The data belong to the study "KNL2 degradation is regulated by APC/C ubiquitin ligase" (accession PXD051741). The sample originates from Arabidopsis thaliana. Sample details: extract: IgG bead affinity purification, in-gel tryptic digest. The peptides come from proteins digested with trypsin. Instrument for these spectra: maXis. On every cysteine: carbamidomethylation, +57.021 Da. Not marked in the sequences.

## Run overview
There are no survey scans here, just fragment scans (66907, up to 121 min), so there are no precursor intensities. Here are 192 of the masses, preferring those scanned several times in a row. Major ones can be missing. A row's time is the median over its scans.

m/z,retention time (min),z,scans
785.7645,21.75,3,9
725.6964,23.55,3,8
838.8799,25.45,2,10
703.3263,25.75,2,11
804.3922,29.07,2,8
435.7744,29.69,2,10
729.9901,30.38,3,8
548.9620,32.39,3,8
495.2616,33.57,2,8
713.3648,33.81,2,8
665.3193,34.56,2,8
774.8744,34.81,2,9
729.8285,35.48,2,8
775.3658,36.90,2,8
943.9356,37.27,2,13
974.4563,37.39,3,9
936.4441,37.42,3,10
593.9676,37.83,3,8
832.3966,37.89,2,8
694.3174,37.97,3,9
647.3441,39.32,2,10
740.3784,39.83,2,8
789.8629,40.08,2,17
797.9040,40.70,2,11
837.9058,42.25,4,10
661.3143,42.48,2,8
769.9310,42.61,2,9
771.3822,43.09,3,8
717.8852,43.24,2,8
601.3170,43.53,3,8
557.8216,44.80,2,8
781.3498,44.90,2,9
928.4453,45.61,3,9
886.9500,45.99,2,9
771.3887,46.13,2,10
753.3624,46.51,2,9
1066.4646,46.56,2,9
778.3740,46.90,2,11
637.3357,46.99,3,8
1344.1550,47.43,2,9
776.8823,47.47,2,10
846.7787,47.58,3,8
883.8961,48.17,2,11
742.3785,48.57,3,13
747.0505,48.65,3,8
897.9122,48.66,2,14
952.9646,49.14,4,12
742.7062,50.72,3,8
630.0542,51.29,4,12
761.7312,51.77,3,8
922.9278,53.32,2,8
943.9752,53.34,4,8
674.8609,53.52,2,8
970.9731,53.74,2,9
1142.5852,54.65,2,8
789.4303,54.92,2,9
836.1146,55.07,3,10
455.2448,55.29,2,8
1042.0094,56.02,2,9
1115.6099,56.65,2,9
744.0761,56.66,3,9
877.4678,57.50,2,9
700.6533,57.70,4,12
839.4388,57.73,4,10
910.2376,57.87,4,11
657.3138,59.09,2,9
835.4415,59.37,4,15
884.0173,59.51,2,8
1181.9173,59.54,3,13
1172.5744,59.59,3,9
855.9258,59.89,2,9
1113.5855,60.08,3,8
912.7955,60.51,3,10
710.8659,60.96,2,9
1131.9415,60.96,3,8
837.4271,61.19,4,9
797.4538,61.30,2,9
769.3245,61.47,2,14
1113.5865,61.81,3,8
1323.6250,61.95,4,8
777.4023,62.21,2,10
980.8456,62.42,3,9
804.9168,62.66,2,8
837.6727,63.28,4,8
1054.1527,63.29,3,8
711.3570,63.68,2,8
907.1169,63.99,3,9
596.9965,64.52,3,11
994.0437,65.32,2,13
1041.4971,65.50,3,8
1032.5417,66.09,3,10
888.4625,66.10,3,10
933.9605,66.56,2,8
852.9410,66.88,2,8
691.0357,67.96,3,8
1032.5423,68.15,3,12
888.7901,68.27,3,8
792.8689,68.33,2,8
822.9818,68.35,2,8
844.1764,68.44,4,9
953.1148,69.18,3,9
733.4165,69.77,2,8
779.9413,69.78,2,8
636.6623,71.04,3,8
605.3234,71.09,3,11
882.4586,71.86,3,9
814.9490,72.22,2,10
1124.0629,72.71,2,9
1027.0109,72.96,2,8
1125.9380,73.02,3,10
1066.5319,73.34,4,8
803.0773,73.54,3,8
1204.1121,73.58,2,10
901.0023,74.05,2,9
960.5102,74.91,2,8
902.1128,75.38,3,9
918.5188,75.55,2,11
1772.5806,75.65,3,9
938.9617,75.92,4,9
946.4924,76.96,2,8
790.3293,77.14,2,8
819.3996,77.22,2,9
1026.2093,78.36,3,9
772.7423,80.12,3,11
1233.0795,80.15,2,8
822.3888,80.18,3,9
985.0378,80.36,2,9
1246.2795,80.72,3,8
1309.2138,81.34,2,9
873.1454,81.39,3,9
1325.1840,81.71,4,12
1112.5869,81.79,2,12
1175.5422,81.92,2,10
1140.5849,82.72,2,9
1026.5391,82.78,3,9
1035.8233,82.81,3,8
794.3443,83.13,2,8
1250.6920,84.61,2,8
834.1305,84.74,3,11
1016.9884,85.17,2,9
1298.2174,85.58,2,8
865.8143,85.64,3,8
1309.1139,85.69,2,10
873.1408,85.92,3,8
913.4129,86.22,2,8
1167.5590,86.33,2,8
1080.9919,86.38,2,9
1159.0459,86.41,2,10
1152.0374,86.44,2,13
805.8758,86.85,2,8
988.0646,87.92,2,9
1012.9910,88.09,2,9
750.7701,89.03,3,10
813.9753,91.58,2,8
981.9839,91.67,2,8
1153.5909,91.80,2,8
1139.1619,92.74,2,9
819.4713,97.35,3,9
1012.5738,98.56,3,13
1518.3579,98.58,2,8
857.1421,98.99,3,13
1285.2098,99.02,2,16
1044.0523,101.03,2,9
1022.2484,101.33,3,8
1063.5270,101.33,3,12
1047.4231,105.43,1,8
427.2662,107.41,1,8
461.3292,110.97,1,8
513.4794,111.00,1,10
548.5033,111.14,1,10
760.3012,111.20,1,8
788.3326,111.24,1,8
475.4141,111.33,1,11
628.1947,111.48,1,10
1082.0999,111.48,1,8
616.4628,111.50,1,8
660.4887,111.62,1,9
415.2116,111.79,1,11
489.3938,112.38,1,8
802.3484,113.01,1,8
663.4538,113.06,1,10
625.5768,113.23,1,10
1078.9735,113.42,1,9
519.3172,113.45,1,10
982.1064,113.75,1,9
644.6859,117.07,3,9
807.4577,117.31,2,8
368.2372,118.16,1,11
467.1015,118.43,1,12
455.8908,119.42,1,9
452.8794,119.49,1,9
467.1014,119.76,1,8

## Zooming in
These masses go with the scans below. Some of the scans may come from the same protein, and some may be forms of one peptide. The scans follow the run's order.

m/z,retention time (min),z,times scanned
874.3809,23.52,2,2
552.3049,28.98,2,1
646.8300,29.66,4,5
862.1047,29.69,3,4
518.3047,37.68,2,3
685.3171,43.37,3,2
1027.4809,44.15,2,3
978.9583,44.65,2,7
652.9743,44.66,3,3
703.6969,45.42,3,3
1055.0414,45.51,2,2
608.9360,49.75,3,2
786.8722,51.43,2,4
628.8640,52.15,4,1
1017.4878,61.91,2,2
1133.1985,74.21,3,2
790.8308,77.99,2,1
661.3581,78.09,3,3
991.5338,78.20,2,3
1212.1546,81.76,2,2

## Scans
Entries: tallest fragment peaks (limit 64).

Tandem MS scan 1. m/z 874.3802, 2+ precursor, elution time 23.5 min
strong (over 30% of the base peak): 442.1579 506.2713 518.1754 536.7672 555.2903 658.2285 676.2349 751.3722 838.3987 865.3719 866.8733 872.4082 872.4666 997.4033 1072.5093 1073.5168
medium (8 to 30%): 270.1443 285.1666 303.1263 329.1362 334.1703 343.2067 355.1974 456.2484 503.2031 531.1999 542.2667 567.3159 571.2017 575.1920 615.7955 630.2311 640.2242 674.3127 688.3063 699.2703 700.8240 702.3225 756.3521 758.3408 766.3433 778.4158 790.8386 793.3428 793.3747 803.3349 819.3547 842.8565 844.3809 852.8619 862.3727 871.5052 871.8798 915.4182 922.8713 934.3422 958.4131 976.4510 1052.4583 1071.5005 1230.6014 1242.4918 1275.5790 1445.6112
Candidate: SEEGDGTPHSSASPFSR
Chance of being right: 90%
Assignments: y(10) isotope (1073.52) | parent-H2O^2+ (865.37) | y(10) (1072.51) | y(4) (506.27) | b(5) (518.18) | y(7) (751.37) | y(8) (838.40) | y(10)^2+ (536.77) | b(7) (676.23) | b(7)-H2O (658.23) | b(10) (997.40) | b(13) (1242.49) | y(15)^2+ (766.34) | b(6) (575.19) | y(12)^2+ (615.80) | y(12) (1230.60)

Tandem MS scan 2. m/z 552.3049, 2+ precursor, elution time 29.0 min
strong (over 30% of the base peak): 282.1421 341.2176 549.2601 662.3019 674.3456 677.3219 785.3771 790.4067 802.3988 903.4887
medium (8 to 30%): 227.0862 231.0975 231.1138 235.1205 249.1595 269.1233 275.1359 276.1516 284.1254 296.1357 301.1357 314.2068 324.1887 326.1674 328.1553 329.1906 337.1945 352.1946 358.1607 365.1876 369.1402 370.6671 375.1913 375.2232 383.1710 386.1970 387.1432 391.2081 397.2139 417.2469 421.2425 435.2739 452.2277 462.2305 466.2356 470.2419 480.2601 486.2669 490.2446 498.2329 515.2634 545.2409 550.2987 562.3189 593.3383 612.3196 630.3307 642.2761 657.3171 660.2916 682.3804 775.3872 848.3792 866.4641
Candidate: SILLQSSAER
Chance of being right: 99%
Assignments: y(7) (790.41) | y(6) (677.32) | y(5) (549.26) | y(8) (903.49) | y(6)-NH3 (660.29) | y(4) (462.23) | b(3) (314.21) | y(5)^2+ (275.14)
Looks chimeric with: TGHALLHTLYGQAM[Oxidation]K, 3+, precursor 552.95. Ions: b(3) (296.14) | y(3) (365.19) | b(5) (480.26) | b(6) (593.34)

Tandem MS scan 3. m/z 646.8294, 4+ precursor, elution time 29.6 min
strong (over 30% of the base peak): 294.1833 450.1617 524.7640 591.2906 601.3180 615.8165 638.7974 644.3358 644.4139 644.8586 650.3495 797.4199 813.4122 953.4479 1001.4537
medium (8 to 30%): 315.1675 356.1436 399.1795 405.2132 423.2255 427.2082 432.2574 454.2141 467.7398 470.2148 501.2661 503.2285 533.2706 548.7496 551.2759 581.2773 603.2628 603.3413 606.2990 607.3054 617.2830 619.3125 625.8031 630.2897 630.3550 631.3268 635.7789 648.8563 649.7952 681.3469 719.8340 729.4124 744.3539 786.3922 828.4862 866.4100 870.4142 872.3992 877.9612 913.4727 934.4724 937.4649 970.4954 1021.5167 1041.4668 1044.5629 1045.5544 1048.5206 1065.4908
Candidate: VQSEVTDAKPEEVQSEVKPEEVK
Chance of being right: 99%
Assignments: b(6) (644.34) | b(22)^3+ (813.41) | y(5) (601.32) | internal-PEE (356.14) | y(9) (1044.56) | y(16)^2+ (913.47) | y(18)^2+ (1021.52) | y(21)^3+ (786.39) | y(7) (828.49) | y(18)^3+ (681.35) | y(6) (729.41) | y(15)^2+ (877.96) | b(16)-NH3^2+ (870.41) | b(3) (315.17)

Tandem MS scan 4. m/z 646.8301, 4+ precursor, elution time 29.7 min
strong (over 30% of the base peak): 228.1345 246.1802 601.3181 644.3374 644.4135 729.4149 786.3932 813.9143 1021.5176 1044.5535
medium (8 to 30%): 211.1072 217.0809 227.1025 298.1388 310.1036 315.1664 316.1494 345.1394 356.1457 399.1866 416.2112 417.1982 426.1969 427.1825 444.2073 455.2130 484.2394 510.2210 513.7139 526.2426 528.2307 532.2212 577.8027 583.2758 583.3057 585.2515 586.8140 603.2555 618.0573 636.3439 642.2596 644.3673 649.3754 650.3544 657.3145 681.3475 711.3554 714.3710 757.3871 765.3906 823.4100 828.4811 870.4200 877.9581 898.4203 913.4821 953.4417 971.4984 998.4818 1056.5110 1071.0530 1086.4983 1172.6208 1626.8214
Same precursor as scan 3 and at about the same time. Shared peaks include that scan's y(6), y(7), y(9), y(15)^2+, y(16)^2+, y(18)^2+, y(18)^3+ and y(21)^3+.
Candidate: VQSEVTDAKPEEVQSEVKPEEVK
Chance of being right: 99%
Assignments: y(5) (601.32) | y(14)^2+ (813.91) | y(21)^3+ (786.39) | y(9) (1044.55) | y(18)^2+ (1021.52) | b(2) (228.13) | y(6) (729.41) | y(2) (246.18) | internal-PEE (356.15) | y(7) (828.48) | internal-SE (217.08) | internal-KPEE (484.24) | y(16)^2+ (913.48) | y(19)^2+ (1071.05) | b(4) (444.21) | b(2)-NH3 (211.11) | y(5)-H2O (583.31) | y(18)^3+ (681.35) | b(3) (315.17) | internal-PEEV (455.21) | internal-SEV (316.15) | b(4)-NH3 (427.18) | y(19)^3+ (714.37) | b(3)-NH3 (298.14) | internal-PEEVQ (583.28) | y(14) (1626.82) | y(10)-H2O^2+ (577.80) | b(4)-H2O (426.20) | y(13)^2+ (765.39) | y(11)^2+ (636.34) | internal-SEVT (417.20) | y(10) (1172.62) | a(4) (416.21) | internal-PE (227.10) | b(12)^2+ (657.31) | y(20)^3+ (757.39) | y(15)^2+ (877.96) | internal-QSE (345.14) | y(10)^2+ (586.81)

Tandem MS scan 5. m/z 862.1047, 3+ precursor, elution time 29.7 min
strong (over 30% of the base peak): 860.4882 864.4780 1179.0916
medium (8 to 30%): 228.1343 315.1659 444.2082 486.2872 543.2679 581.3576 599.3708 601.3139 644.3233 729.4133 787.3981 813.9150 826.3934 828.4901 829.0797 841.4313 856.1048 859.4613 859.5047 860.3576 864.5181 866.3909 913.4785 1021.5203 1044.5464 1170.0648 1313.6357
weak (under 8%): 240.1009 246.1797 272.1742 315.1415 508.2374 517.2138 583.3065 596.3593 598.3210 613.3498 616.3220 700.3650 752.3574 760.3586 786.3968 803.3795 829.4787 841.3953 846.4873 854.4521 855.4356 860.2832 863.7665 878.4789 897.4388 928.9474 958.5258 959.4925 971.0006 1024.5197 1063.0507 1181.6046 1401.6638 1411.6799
The same neutral mass as scan 4, at another charge and at about the same time. The peaks in common include that scan's y(5), y(6), y(7), y(9), y(14)^2+, y(16)^2+, y(18)^2+ and y(21)^3+.
Candidate: VQSEVTDAKPEEVQSEVKPEEVK
Chance of being right: 99%
Assignments: y(21)^2+ (1179.09) | b(21)^2+ (1170.06) | y(14)^2+ (813.92) | b(2) (228.13) | parent-H2O^3+ (856.10) | y(9) (1044.55) | y(5) (601.31) | b(5) (543.27) | y(22)^3+ (829.08) | b(3) (315.17) | y(7) (828.49) | y(18)^2+ (1021.52) | y(16)^2+ (913.48) | b(4) (444.21) | b(12) (1313.64) | b(6) (644.32) | y(6) (729.41) | y(17)^2+ (971.00) | y(21)^3+ (786.40) | y(5)-H2O (583.31) | y(2) (246.18)

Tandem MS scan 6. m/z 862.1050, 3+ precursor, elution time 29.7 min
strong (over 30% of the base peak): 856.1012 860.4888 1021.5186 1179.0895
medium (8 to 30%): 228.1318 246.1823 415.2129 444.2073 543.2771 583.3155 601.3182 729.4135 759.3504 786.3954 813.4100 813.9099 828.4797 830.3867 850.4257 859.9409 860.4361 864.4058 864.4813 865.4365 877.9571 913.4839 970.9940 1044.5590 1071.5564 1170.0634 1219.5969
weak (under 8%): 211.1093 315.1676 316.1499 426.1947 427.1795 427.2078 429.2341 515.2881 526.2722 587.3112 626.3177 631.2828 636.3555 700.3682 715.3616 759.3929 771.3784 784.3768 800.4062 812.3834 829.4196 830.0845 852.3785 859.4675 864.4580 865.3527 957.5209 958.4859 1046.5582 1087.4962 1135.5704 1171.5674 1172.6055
The same precursor as scan 5 and at about the same time. The peaks in common include scan 5's y(7), y(9), y(14)^2+, y(16)^2+, y(17)^2+, y(18)^2+, y(21)^2+ and y(21)^3+.
Candidate: VQSEVTDAKPEEVQSEVKPEEVK
Chance of being right: 99%
Assignments: y(21)^2+ (1179.09) | parent-H2O^3+ (856.10) | y(18)^2+ (1021.52) | y(21)^3+ (786.40) | y(2) (246.18) | y(16)^2+ (913.48) | y(14)^2+ (813.91) | y(5) (601.32) | b(21)^2+ (1170.06) | b(5) (543.28) | y(7) (828.48) | b(2) (228.13) | b(4) (444.21) | b(22)^2+ (1219.60) | y(17)^2+ (970.99) | y(15)^2+ (877.96) | y(9) (1044.56) | y(6) (729.41) | b(8) (830.39) | b(7) (759.35) | y(5)-H2O (583.32) | b(6)-H2O (626.32) | y(10) (1172.61) | b(3) (315.17) | b(9) (958.49) | b(2)-NH3 (211.11) | y(20)^2+ (1135.57) | b(4)-NH3 (427.18) | b(8)-H2O (812.38) | b(4)-H2O (426.19) | y(8) (957.52) | internal-SEV (316.15)

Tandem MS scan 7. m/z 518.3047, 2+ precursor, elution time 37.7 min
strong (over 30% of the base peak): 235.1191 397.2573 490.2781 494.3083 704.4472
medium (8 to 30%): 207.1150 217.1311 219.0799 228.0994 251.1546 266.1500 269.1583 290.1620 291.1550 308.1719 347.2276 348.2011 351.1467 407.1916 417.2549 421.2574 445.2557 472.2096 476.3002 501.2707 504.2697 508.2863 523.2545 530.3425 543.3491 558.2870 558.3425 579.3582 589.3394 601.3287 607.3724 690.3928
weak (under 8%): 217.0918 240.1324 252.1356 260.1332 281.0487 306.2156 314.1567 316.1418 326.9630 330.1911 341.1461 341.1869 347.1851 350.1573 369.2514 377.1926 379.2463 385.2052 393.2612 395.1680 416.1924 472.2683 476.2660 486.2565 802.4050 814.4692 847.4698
Candidate: SMLPLPHLK
Chance of being right: 98%
Assignments: y(4) (494.31) | y(3) (397.26) | y(6) (704.45) | internal-LPH (348.20) | internal-PLPHL (558.34) | b(2) (219.08) | b(8)^2+ (445.26) | y(4)-H2O (476.30) | y(3)-H2O (379.25) | b(3)-H2O (314.16)

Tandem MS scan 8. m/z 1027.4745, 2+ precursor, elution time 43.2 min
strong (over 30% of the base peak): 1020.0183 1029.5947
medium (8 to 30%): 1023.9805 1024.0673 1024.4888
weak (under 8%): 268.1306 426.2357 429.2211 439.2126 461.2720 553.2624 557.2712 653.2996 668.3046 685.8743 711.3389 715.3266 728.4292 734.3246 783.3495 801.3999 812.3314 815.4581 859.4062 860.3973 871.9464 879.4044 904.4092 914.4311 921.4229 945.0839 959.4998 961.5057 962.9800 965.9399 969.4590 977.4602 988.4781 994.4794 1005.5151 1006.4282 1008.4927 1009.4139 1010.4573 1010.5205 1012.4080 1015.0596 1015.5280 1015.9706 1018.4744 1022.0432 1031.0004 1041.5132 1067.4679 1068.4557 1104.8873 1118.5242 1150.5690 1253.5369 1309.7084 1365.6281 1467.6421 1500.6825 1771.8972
Candidate: TKEAEELWEQAADNYEK
Chance of being right: 90%
Assignments: b(7) (801.40) | y(10) (1253.54) | parent-H2O^2+ (1018.47) | b(8)-H2O (969.46) | y(4) (553.26) | y(9) (1067.47) | y(3) (439.21)

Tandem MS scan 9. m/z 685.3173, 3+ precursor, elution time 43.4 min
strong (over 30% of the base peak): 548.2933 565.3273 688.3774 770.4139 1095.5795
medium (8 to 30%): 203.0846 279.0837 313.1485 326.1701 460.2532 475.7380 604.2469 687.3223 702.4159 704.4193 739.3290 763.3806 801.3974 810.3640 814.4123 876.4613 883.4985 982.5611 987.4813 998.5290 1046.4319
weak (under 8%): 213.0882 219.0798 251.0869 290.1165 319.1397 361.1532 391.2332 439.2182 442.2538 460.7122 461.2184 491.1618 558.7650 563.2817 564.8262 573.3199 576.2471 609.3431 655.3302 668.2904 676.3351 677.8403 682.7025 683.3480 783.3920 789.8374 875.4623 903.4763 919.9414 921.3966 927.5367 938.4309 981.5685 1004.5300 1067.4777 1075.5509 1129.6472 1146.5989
The same neutral mass as scan 8, at another charge and at about the same time. The peaks in common include that scan's b(7), y(3) and y(9).
Candidate: TKEAEELWEQAADNYEK
Chance of being right: 90%
Assignments: y(7) (810.36) | y(6) (739.33) | b(7) (801.40) | b(8) (987.48) | y(8)-NH3 (921.40) | y(8) (938.43) | y(5) (668.29) | y(9) (1067.48) | y(3) (439.22) | b(7)-H2O (783.39) | y(8)-H2O^2+ isotope (461.22) | y(8)-H2O^2+ (460.71) | b(9)^2+ (558.77)

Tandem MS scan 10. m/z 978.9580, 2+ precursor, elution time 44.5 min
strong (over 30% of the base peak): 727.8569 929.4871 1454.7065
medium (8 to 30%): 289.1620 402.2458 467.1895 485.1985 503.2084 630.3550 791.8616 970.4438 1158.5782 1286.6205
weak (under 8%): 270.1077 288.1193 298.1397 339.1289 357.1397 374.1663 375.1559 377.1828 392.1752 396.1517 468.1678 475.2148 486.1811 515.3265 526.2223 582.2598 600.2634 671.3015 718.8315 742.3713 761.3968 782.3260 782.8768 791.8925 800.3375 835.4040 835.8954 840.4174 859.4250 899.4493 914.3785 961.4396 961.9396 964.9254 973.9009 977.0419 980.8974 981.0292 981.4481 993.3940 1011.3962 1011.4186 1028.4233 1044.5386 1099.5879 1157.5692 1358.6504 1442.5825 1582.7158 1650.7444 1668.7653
Candidate: ESASQPAENNPAMDLINR
Chance of being right: 99%
Assignments: y(13) (1454.71) | y(8) (929.49) | y(13)^2+ (727.86) | b(5)-H2O (485.20) | b(5) (503.21) | parent-NH3^2+ (970.44) | y(5) (630.36) | y(11) (1286.62) | y(2) (289.16) | y(3) (402.25) | y(6) (761.40) | y(4) (515.33) | y(10) (1157.57) | y(15)^2+ (835.40) | internal-SASQ (374.17) | y(14)^2+ (791.89) | b(10) (1028.42) | internal-PAE (298.14) | b(7) (671.30) | b(4) (375.16) | b(8) (800.34) | b(16) (1668.77) | b(4)-H2O (357.14) | b(8)-H2O (782.33) | b(16)-H2O (1650.74) | b(9) (914.38) | b(6) (600.26) | internal-PAENN (526.22) | b(3)-H2O (270.11) | b(14) (1442.58) | b(5)-NH3 (486.18) | b(3) (288.12) | y(14)-H2O^2+ (782.88) | b(6)-H2O (582.26) | a(5) (475.21) | b(10)-NH3 (1011.40)

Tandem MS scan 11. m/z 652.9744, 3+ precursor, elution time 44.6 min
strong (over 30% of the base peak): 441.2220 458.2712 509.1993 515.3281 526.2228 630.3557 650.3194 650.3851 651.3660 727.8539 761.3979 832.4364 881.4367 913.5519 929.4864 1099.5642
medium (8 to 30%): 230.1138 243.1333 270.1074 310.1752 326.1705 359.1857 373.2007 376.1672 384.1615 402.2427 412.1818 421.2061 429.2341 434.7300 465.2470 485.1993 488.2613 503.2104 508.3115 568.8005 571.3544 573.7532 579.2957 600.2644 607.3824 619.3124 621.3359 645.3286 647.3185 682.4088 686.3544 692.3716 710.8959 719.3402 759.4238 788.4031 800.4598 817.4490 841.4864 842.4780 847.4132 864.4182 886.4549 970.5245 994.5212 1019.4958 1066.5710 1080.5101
The same neutral mass as scan 10, at another charge and at about the same time. Shared peaks include scan 10's b(5), b(6), y(3), y(4), y(5), y(6), y(8) and y(13)^2+.
Candidate: ESASQPAENNPAMDLINR
Chance of being right: 99%
Assignments: y(8) (929.49) | y(6) (761.40) | y(13)^2+ (727.85) | y(5) (630.36) | internal-PAENN (526.22) | y(4) (515.33) | y(7) (832.44) | y(8)^2+ (465.25) | internal-PAEN (412.18) | y(3) (402.24) | b(5) (503.21) | b(5)-H2O (485.20) | y(10)^2+ (579.30) | b(6) (600.26) | b(3)-H2O (270.11) | y(13)-NH3^2+ (719.34)

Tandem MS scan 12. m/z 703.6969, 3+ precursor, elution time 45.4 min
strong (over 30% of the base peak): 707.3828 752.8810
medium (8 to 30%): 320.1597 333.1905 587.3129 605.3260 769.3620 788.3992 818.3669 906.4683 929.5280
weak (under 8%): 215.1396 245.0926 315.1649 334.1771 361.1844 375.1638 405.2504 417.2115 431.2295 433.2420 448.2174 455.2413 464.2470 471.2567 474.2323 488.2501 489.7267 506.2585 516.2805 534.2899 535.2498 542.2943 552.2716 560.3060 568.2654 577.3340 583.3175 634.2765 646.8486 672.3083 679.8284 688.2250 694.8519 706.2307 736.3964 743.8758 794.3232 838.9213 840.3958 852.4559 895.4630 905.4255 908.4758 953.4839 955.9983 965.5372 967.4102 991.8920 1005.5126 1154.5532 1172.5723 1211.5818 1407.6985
Candidate: VGYLTAPPVGNSLAPHSDWK
Chance of being right: 99%
Assignments: y(14)^2+ (752.88) | b(6)-H2O (587.31) | y(6) (769.36) | b(3) (320.16) | y(2) (333.19) | y(15)^2+ (788.40) | b(6) (605.33) | y(16)^2+ (838.92) | y(7) (840.40) | y(14)-H2O^2+ (743.88) | a(6) (577.33) | b(5)-H2O (516.28) | y(13) (1407.70) | a(4) (405.25) | internal-GYL (334.18) | internal-NSL (315.16) | y(11) (1211.58) | b(4) (433.24) | b(5) (534.29) | y(17)^2+ (895.46) | y(4) (535.25) | y(8) (953.48) | internal-LT (215.14) | y(5) (672.31) | y(10) (1154.55) | y(3) (448.22) | y(19)^2+ (1005.51)

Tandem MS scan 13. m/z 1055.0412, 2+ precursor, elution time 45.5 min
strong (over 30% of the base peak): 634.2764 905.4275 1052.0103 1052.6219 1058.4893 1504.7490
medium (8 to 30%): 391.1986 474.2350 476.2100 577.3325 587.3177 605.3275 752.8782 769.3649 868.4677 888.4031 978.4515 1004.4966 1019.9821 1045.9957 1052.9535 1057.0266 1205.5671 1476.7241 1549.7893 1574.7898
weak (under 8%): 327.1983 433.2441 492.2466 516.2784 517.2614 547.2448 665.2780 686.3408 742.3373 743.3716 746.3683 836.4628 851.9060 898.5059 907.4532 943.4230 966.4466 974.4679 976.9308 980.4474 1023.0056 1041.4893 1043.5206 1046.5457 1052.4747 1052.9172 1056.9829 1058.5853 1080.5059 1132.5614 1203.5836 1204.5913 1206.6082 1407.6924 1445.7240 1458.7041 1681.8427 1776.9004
Same neutral mass as scan 12, in a different charge state and at about the same time. Recurring here: that scan's b(4), b(6), y(6), y(13) and y(14)^2+.
Candidate: VGYLTAPPVGNSLAPHSDWK
Chance of being right: 90%
Assignments: y(14) (1504.75) | b(6)-H2O (587.32) | b(6) (605.33) | y(6) (769.36) | y(14)^2+ (752.88) | a(6) (577.33) | b(4) (433.24) | b(18) (1776.90) | b(5)-H2O (516.28) | b(9) (898.51) | parent-NH3^2+ (1046.55) | y(13) (1407.69)

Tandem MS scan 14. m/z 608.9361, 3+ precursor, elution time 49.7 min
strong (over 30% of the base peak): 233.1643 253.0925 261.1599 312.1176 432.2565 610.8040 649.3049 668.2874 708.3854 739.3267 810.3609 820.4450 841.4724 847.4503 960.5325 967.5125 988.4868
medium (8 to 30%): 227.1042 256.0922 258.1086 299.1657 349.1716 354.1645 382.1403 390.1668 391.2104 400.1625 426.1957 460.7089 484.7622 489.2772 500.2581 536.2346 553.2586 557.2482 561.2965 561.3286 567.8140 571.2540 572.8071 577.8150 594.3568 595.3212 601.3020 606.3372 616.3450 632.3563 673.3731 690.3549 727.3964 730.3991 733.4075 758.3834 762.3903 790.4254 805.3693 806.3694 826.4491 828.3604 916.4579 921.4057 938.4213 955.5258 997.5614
Compared with scan 9, the neutral mass is about 229.14 Da lighter. Recurring here: scan 9's y(5), y(6), y(7) and y(8).
Candidate: EAEELWEQAADNYEK
Chance of being right: 90%
Assignments: y(6) (739.33) | y(5) (668.29) | y(7) (810.36) | b(3)-H2O (312.12) | y(4) (553.26) | y(8) (938.42) | y(8)-H2O^2+ (460.71) | y(4)-NH3 (536.23)

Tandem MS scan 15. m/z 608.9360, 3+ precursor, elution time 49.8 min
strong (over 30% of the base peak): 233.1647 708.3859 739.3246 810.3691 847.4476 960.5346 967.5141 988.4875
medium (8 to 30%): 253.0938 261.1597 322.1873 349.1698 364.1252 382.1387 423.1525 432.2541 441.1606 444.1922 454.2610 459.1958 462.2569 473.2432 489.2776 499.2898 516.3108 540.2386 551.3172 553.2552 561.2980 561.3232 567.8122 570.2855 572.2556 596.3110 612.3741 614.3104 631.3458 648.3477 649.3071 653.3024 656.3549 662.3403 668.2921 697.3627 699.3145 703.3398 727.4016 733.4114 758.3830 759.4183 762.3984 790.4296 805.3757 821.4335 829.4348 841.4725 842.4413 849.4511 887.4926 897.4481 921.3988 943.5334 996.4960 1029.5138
The same precursor as scan 14 and at about the same time. Recurring here: that scan's y(4), y(5), y(6) and y(7).
Candidate: EAEELWEQAADNYEK
Chance of being right: 90%
Assignments: y(6) (739.32) | y(7) (810.37) | y(5) (668.29) | b(4)-H2O (441.16) | b(5) (572.26) | y(4) (553.26) | y(8)-NH3 (921.40)

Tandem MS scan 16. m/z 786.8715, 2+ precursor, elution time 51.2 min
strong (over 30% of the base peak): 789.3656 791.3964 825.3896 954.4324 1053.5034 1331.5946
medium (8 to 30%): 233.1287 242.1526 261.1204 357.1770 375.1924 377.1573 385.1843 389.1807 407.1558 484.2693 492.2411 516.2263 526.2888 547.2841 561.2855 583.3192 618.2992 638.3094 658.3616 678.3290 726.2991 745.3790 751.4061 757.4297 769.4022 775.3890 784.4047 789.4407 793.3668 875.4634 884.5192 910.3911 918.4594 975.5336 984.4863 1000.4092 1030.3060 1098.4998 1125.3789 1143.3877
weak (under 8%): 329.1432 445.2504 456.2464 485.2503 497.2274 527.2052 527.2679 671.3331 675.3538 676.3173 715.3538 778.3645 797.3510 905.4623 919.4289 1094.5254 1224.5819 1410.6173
Candidate: LQDYVEFMGSEVR
Chance of being right: 99%
Assignments: y(11) (1331.59) | y(8) (954.43) | y(9) (1053.50) | y(7) (825.39) | y(5) (547.28) | b(3) (357.18) | y(6) (678.33) | b(2) (242.15) | internal-QDY (407.16) | parent-NH3^2+ (778.36)

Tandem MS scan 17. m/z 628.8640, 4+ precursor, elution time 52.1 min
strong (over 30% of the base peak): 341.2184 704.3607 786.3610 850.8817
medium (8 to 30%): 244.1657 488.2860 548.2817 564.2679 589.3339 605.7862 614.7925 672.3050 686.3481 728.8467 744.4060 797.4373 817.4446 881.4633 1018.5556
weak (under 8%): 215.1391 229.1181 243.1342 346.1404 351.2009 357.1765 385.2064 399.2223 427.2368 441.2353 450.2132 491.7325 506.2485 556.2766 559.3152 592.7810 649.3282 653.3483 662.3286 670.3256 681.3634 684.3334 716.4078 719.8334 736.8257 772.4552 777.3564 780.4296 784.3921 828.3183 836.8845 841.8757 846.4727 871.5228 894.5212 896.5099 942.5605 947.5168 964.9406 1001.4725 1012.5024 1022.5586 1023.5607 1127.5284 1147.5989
Candidate: RKPPQLLVLLGPFVDSEHPEIK
Chance of being right: 60%
Assignments: y(11)^2+ (649.33)

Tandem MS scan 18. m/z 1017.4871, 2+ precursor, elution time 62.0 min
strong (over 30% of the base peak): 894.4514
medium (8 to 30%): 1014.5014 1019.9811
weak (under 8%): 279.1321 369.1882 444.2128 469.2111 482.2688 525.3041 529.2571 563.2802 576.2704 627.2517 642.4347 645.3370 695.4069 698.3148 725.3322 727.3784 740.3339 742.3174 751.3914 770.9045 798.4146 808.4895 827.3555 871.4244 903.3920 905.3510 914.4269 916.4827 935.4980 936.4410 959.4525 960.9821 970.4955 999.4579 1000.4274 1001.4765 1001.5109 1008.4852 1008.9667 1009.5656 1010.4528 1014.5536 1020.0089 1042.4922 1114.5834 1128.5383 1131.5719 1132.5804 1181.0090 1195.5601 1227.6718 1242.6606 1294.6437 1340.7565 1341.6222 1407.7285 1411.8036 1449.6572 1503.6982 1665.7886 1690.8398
Candidate: DMPPGELYSQSAIYIAAAH
Chance of being right: 99%
Assignments: y(17)^2+ (894.45) | y(12) (1294.64) | parent-NH3^2+ (1008.97) | b(7) (740.33) | y(16) (1690.84) | b(8) (903.39) | y(4) (369.19) | y(6) (645.34) | y(13) (1407.73) | y(9) (916.48) | parent-H2O^2+ (1008.49) | y(5) (482.27) | b(6) (627.25) | y(11) (1131.57) | b(15) (1665.79)

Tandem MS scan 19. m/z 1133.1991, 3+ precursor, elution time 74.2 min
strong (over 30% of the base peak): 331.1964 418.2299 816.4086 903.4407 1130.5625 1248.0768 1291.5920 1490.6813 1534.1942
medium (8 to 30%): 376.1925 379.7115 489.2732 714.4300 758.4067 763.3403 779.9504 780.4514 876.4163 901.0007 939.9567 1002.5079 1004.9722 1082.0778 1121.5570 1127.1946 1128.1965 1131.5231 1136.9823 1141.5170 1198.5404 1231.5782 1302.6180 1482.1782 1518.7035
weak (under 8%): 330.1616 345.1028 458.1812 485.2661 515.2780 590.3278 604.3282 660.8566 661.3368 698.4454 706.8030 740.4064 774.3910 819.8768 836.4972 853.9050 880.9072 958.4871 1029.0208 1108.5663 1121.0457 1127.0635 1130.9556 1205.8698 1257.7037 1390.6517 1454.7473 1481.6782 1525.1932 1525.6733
Candidate: NPDDHDALYNWALILQESADNVSPDSVSPSK
Chance of being right: 95%
Other possibilities: PNDDHDALYNWALILQESADNVSPDSVSPSK (confidence 5%)
Assignments under the best match: y(9) (903.44) | b(22)^2+ (1248.08) | y(4) (418.23) | y(8) (816.41) | y(3) (331.20) | b(23)^2+ (1291.59) | b(27)^2+ (1490.68) | b(28)^2+ (1534.19) | y(12) (1231.58) | y(10) (1002.51) | b(15)^2+ (876.42) | parent-H2O^3+ (1127.19) | b(21)^2+ (1198.54) | b(17)^2+ (1004.97) | b(13)^2+ (763.34) | b(27)-NH3^2+ (1482.18) | b(20)^2+ (1141.52) | y(13) (1302.62) | y(15) (1518.70) | b(14)^2+ (819.88) | b(28)-H2O^2+ (1525.19) | y(6) (604.33) | y(20)^2+ (1029.02) | b(27)-H2O^2+ (1481.68) | b(13) (1525.67) | b(12)^2+ (706.80)

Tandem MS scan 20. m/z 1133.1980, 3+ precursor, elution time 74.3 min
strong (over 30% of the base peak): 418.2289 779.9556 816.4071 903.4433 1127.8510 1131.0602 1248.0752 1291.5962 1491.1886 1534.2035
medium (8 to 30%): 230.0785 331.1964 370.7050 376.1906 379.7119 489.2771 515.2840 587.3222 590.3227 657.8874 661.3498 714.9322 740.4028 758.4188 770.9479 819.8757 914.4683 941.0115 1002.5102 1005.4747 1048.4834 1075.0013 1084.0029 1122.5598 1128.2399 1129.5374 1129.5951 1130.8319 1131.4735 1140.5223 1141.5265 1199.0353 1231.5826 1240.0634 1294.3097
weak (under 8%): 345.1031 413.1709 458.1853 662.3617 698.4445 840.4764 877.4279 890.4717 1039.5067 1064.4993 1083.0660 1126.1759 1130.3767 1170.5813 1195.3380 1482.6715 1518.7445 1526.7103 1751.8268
Same precursor as scan 19 and at about the same time. Recurring here: that scan's b(23)^2+, b(28)^2+, y(3), y(4), y(8), y(9), y(10) and y(12).
Candidate: NPDDHDALYNWALILQESADNVSPDSVSPSK
Chance of being right: 85%
Assignments: y(9) (903.44) | b(22)^2+ (1248.08) | y(4) (418.23) | y(8) (816.41) | b(23)^2+ (1291.60) | b(28)^2+ (1534.20) | y(3) (331.20) | b(20)^2+ (1141.53) | b(19)^2+ (1084.00) | y(10) (1002.51) | y(12) (1231.58) | b(19)-H2O^2+ (1075.00) | b(18)^2+ (1048.48) | b(14)^2+ (819.88) | internal-DN (230.08) | y(22)-NH3^2+ (1170.58) | b(15) (1751.83)

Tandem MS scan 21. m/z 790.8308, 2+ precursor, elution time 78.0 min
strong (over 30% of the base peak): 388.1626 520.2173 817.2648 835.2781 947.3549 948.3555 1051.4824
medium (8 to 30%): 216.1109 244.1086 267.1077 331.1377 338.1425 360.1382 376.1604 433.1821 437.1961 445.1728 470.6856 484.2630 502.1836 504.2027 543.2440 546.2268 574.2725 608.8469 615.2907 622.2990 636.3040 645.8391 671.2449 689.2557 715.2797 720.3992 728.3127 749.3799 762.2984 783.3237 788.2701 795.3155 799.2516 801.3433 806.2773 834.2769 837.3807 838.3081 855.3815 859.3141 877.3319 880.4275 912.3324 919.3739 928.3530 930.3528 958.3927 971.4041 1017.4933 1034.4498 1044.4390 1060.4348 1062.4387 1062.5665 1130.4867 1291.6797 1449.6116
Candidate: unknown

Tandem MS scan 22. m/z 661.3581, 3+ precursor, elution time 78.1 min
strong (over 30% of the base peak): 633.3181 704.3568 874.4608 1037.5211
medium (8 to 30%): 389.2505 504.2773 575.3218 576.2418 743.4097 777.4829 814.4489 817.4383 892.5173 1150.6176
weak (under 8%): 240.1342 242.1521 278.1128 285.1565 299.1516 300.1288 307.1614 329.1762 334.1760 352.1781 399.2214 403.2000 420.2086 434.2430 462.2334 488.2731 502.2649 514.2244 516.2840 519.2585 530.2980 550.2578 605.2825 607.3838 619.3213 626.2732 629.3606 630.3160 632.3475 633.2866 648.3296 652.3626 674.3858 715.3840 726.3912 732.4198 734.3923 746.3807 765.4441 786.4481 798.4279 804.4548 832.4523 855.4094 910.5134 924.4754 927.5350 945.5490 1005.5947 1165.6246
Candidate: AIYNLGTVLYGLAEDTLR
Chance of being right: 99%
Assignments: y(6) (704.36) | y(8) (874.46) | y(5) (633.32) | y(9) (1037.52) | b(8)-H2O (814.45) | y(7) (817.44) | y(4) (504.28) | y(10) (1150.62) | y(3) (389.25) | b(5) (575.32) | b(8) (832.45) | b(6) (632.35) | internal-YN (278.11) | b(9) (945.55) | b(9)-H2O (927.54) | internal-LYG (334.18) | b(11) (1165.62) | b(4) (462.23) | internal-NLG (285.16) | internal-GLA (242.15) | a(4) (434.24) | b(7)-H2O (715.38) | y(9)^2+ (519.26)

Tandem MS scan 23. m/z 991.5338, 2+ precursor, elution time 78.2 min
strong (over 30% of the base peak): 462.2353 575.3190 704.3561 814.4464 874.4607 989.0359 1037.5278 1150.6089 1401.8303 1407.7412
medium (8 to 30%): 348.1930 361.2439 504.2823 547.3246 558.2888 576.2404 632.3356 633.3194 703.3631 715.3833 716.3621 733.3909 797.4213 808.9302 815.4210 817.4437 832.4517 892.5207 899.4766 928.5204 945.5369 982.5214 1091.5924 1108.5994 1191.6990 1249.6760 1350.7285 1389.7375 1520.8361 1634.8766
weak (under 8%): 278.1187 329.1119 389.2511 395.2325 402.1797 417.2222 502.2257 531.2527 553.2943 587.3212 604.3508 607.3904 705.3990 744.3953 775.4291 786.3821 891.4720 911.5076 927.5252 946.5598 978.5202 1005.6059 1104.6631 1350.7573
Same neutral mass as scan 22, at another charge and at about the same time. Recurring here: scan 22's y(3), y(4), y(5), y(6), y(7), y(8), y(9) and y(10).
Candidate: AIYNLGTVLYGLAEDTLR
Chance of being right: 99%
Assignments: y(10) (1150.61) | y(8) (874.46) | y(13) (1407.74) | y(9) (1037.53) | b(8)-H2O (814.45) | y(6) (704.36) | b(5) (575.32) | b(4) (462.24) | y(7) (817.44) | y(12) (1350.73) | y(4) (504.28) | b(8) (832.45) | b(9) (945.54) | a(5) (547.32) | y(5) (633.32) | b(7) (733.39) | y(14) (1520.84) | y(11) (1249.68) | b(5)-NH3 (558.29) | y(15) (1634.88) | b(9)-NH3 (928.52) | b(10)-NH3 (1091.59) | b(10) (1108.60) | parent-H2O^2+ (982.52) | b(7)-NH3 (716.36) | y(15)-H2O^2+ (808.93) | b(8)-NH3 (815.42) | b(7)-H2O (715.38) | b(6) (632.34) | y(16)^2+ (899.48) | b(3) (348.19) | y(13)-H2O (1389.74) | b(9)-H2O (927.53) | y(3) (389.25)

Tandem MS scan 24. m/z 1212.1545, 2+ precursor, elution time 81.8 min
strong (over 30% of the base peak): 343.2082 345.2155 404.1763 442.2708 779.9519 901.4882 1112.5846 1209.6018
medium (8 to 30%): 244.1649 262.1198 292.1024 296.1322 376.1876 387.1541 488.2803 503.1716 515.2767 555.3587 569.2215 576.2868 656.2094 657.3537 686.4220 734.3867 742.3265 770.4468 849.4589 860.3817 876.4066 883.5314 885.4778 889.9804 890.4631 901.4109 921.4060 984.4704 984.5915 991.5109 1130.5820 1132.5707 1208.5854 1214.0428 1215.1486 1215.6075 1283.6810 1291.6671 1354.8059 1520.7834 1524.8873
Candidate: SSQALNNWGLVLQELSQIVPAR
Chance of being right: 80%
Assignments: y(3) (343.21) | y(4) (442.27) | b(8) (901.41) | y(8) (883.53) | y(5) (555.36) | y(7) (770.45)

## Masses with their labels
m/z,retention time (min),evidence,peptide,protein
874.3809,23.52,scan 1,SEEGDGTPHSSASPFSR,HLB1
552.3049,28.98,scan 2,SILLQSSAER,DNA polymerase alpha subunit B (A0A178W3X2)
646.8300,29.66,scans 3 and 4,VQSEVTDAKPEEVQSEVKPEEVK,HLB1
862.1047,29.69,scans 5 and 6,VQSEVTDAKPEEVQSEVKPEEVK,HLB1
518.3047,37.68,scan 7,SMLPLPHLK,HLB1
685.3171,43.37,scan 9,TKEAEELWEQAADNYEK,HLB1
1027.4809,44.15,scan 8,TKEAEELWEQAADNYEK,HLB1
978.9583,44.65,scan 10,ESASQPAENNPAMDLINR,HLB1
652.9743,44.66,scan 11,ESASQPAENNPAMDLINR,HLB1
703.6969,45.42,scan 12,VGYLTAPPVGNSLAPHSDWK,HLB1
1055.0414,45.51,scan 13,VGYLTAPPVGNSLAPHSDWK,HLB1
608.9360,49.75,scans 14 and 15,EAEELWEQAADNYEK,HLB1
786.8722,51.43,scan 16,LQDYVEFMGSEVR,DNA polymerase alpha subunit B (A0A178W3X2)
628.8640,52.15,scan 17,RKPPQLLVLLGPFVDSEHPEIK (uncertain),"DNA polymerase alpha subunit B (A0A178W3X2), if the peptide is right"
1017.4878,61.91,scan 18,DMPPGELYSQSAIYIAAAH,HLB1
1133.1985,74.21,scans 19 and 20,NPDDHDALYNWALILQESADNVSPDSVSPSK,HLB1
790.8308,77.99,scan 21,no label,-
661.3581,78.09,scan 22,AIYNLGTVLYGLAEDTLR,HLB1
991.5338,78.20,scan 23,AIYNLGTVLYGLAEDTLR,HLB1
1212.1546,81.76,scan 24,SSQALNNWGLVLQELSQIVPAR (uncertain),"HLB1, if the peptide is right"

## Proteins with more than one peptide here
- Scans 1, 3, 4, 5, 6, 7, 8, 9, 10, 11, 12, 13, 14, 15, 18, 19, 20, 22 and 23: 10 peptides of Protein HLB1 (HLB1, Q9FHY8). These scans cover residues 53-75, 156-190, 219-249, 291-307, 362-379, 388-406 and 424-452 of its 565 residues. Scan 24 may belong here too.
- Scans 2 and 16: 2 peptides of DNA polymerase alpha subunit B (AXX17_At1g61580, A0A178W3X2). These scans cover residues 270-279 and 429-441 of its 620 residues. Scan 17 may belong here too.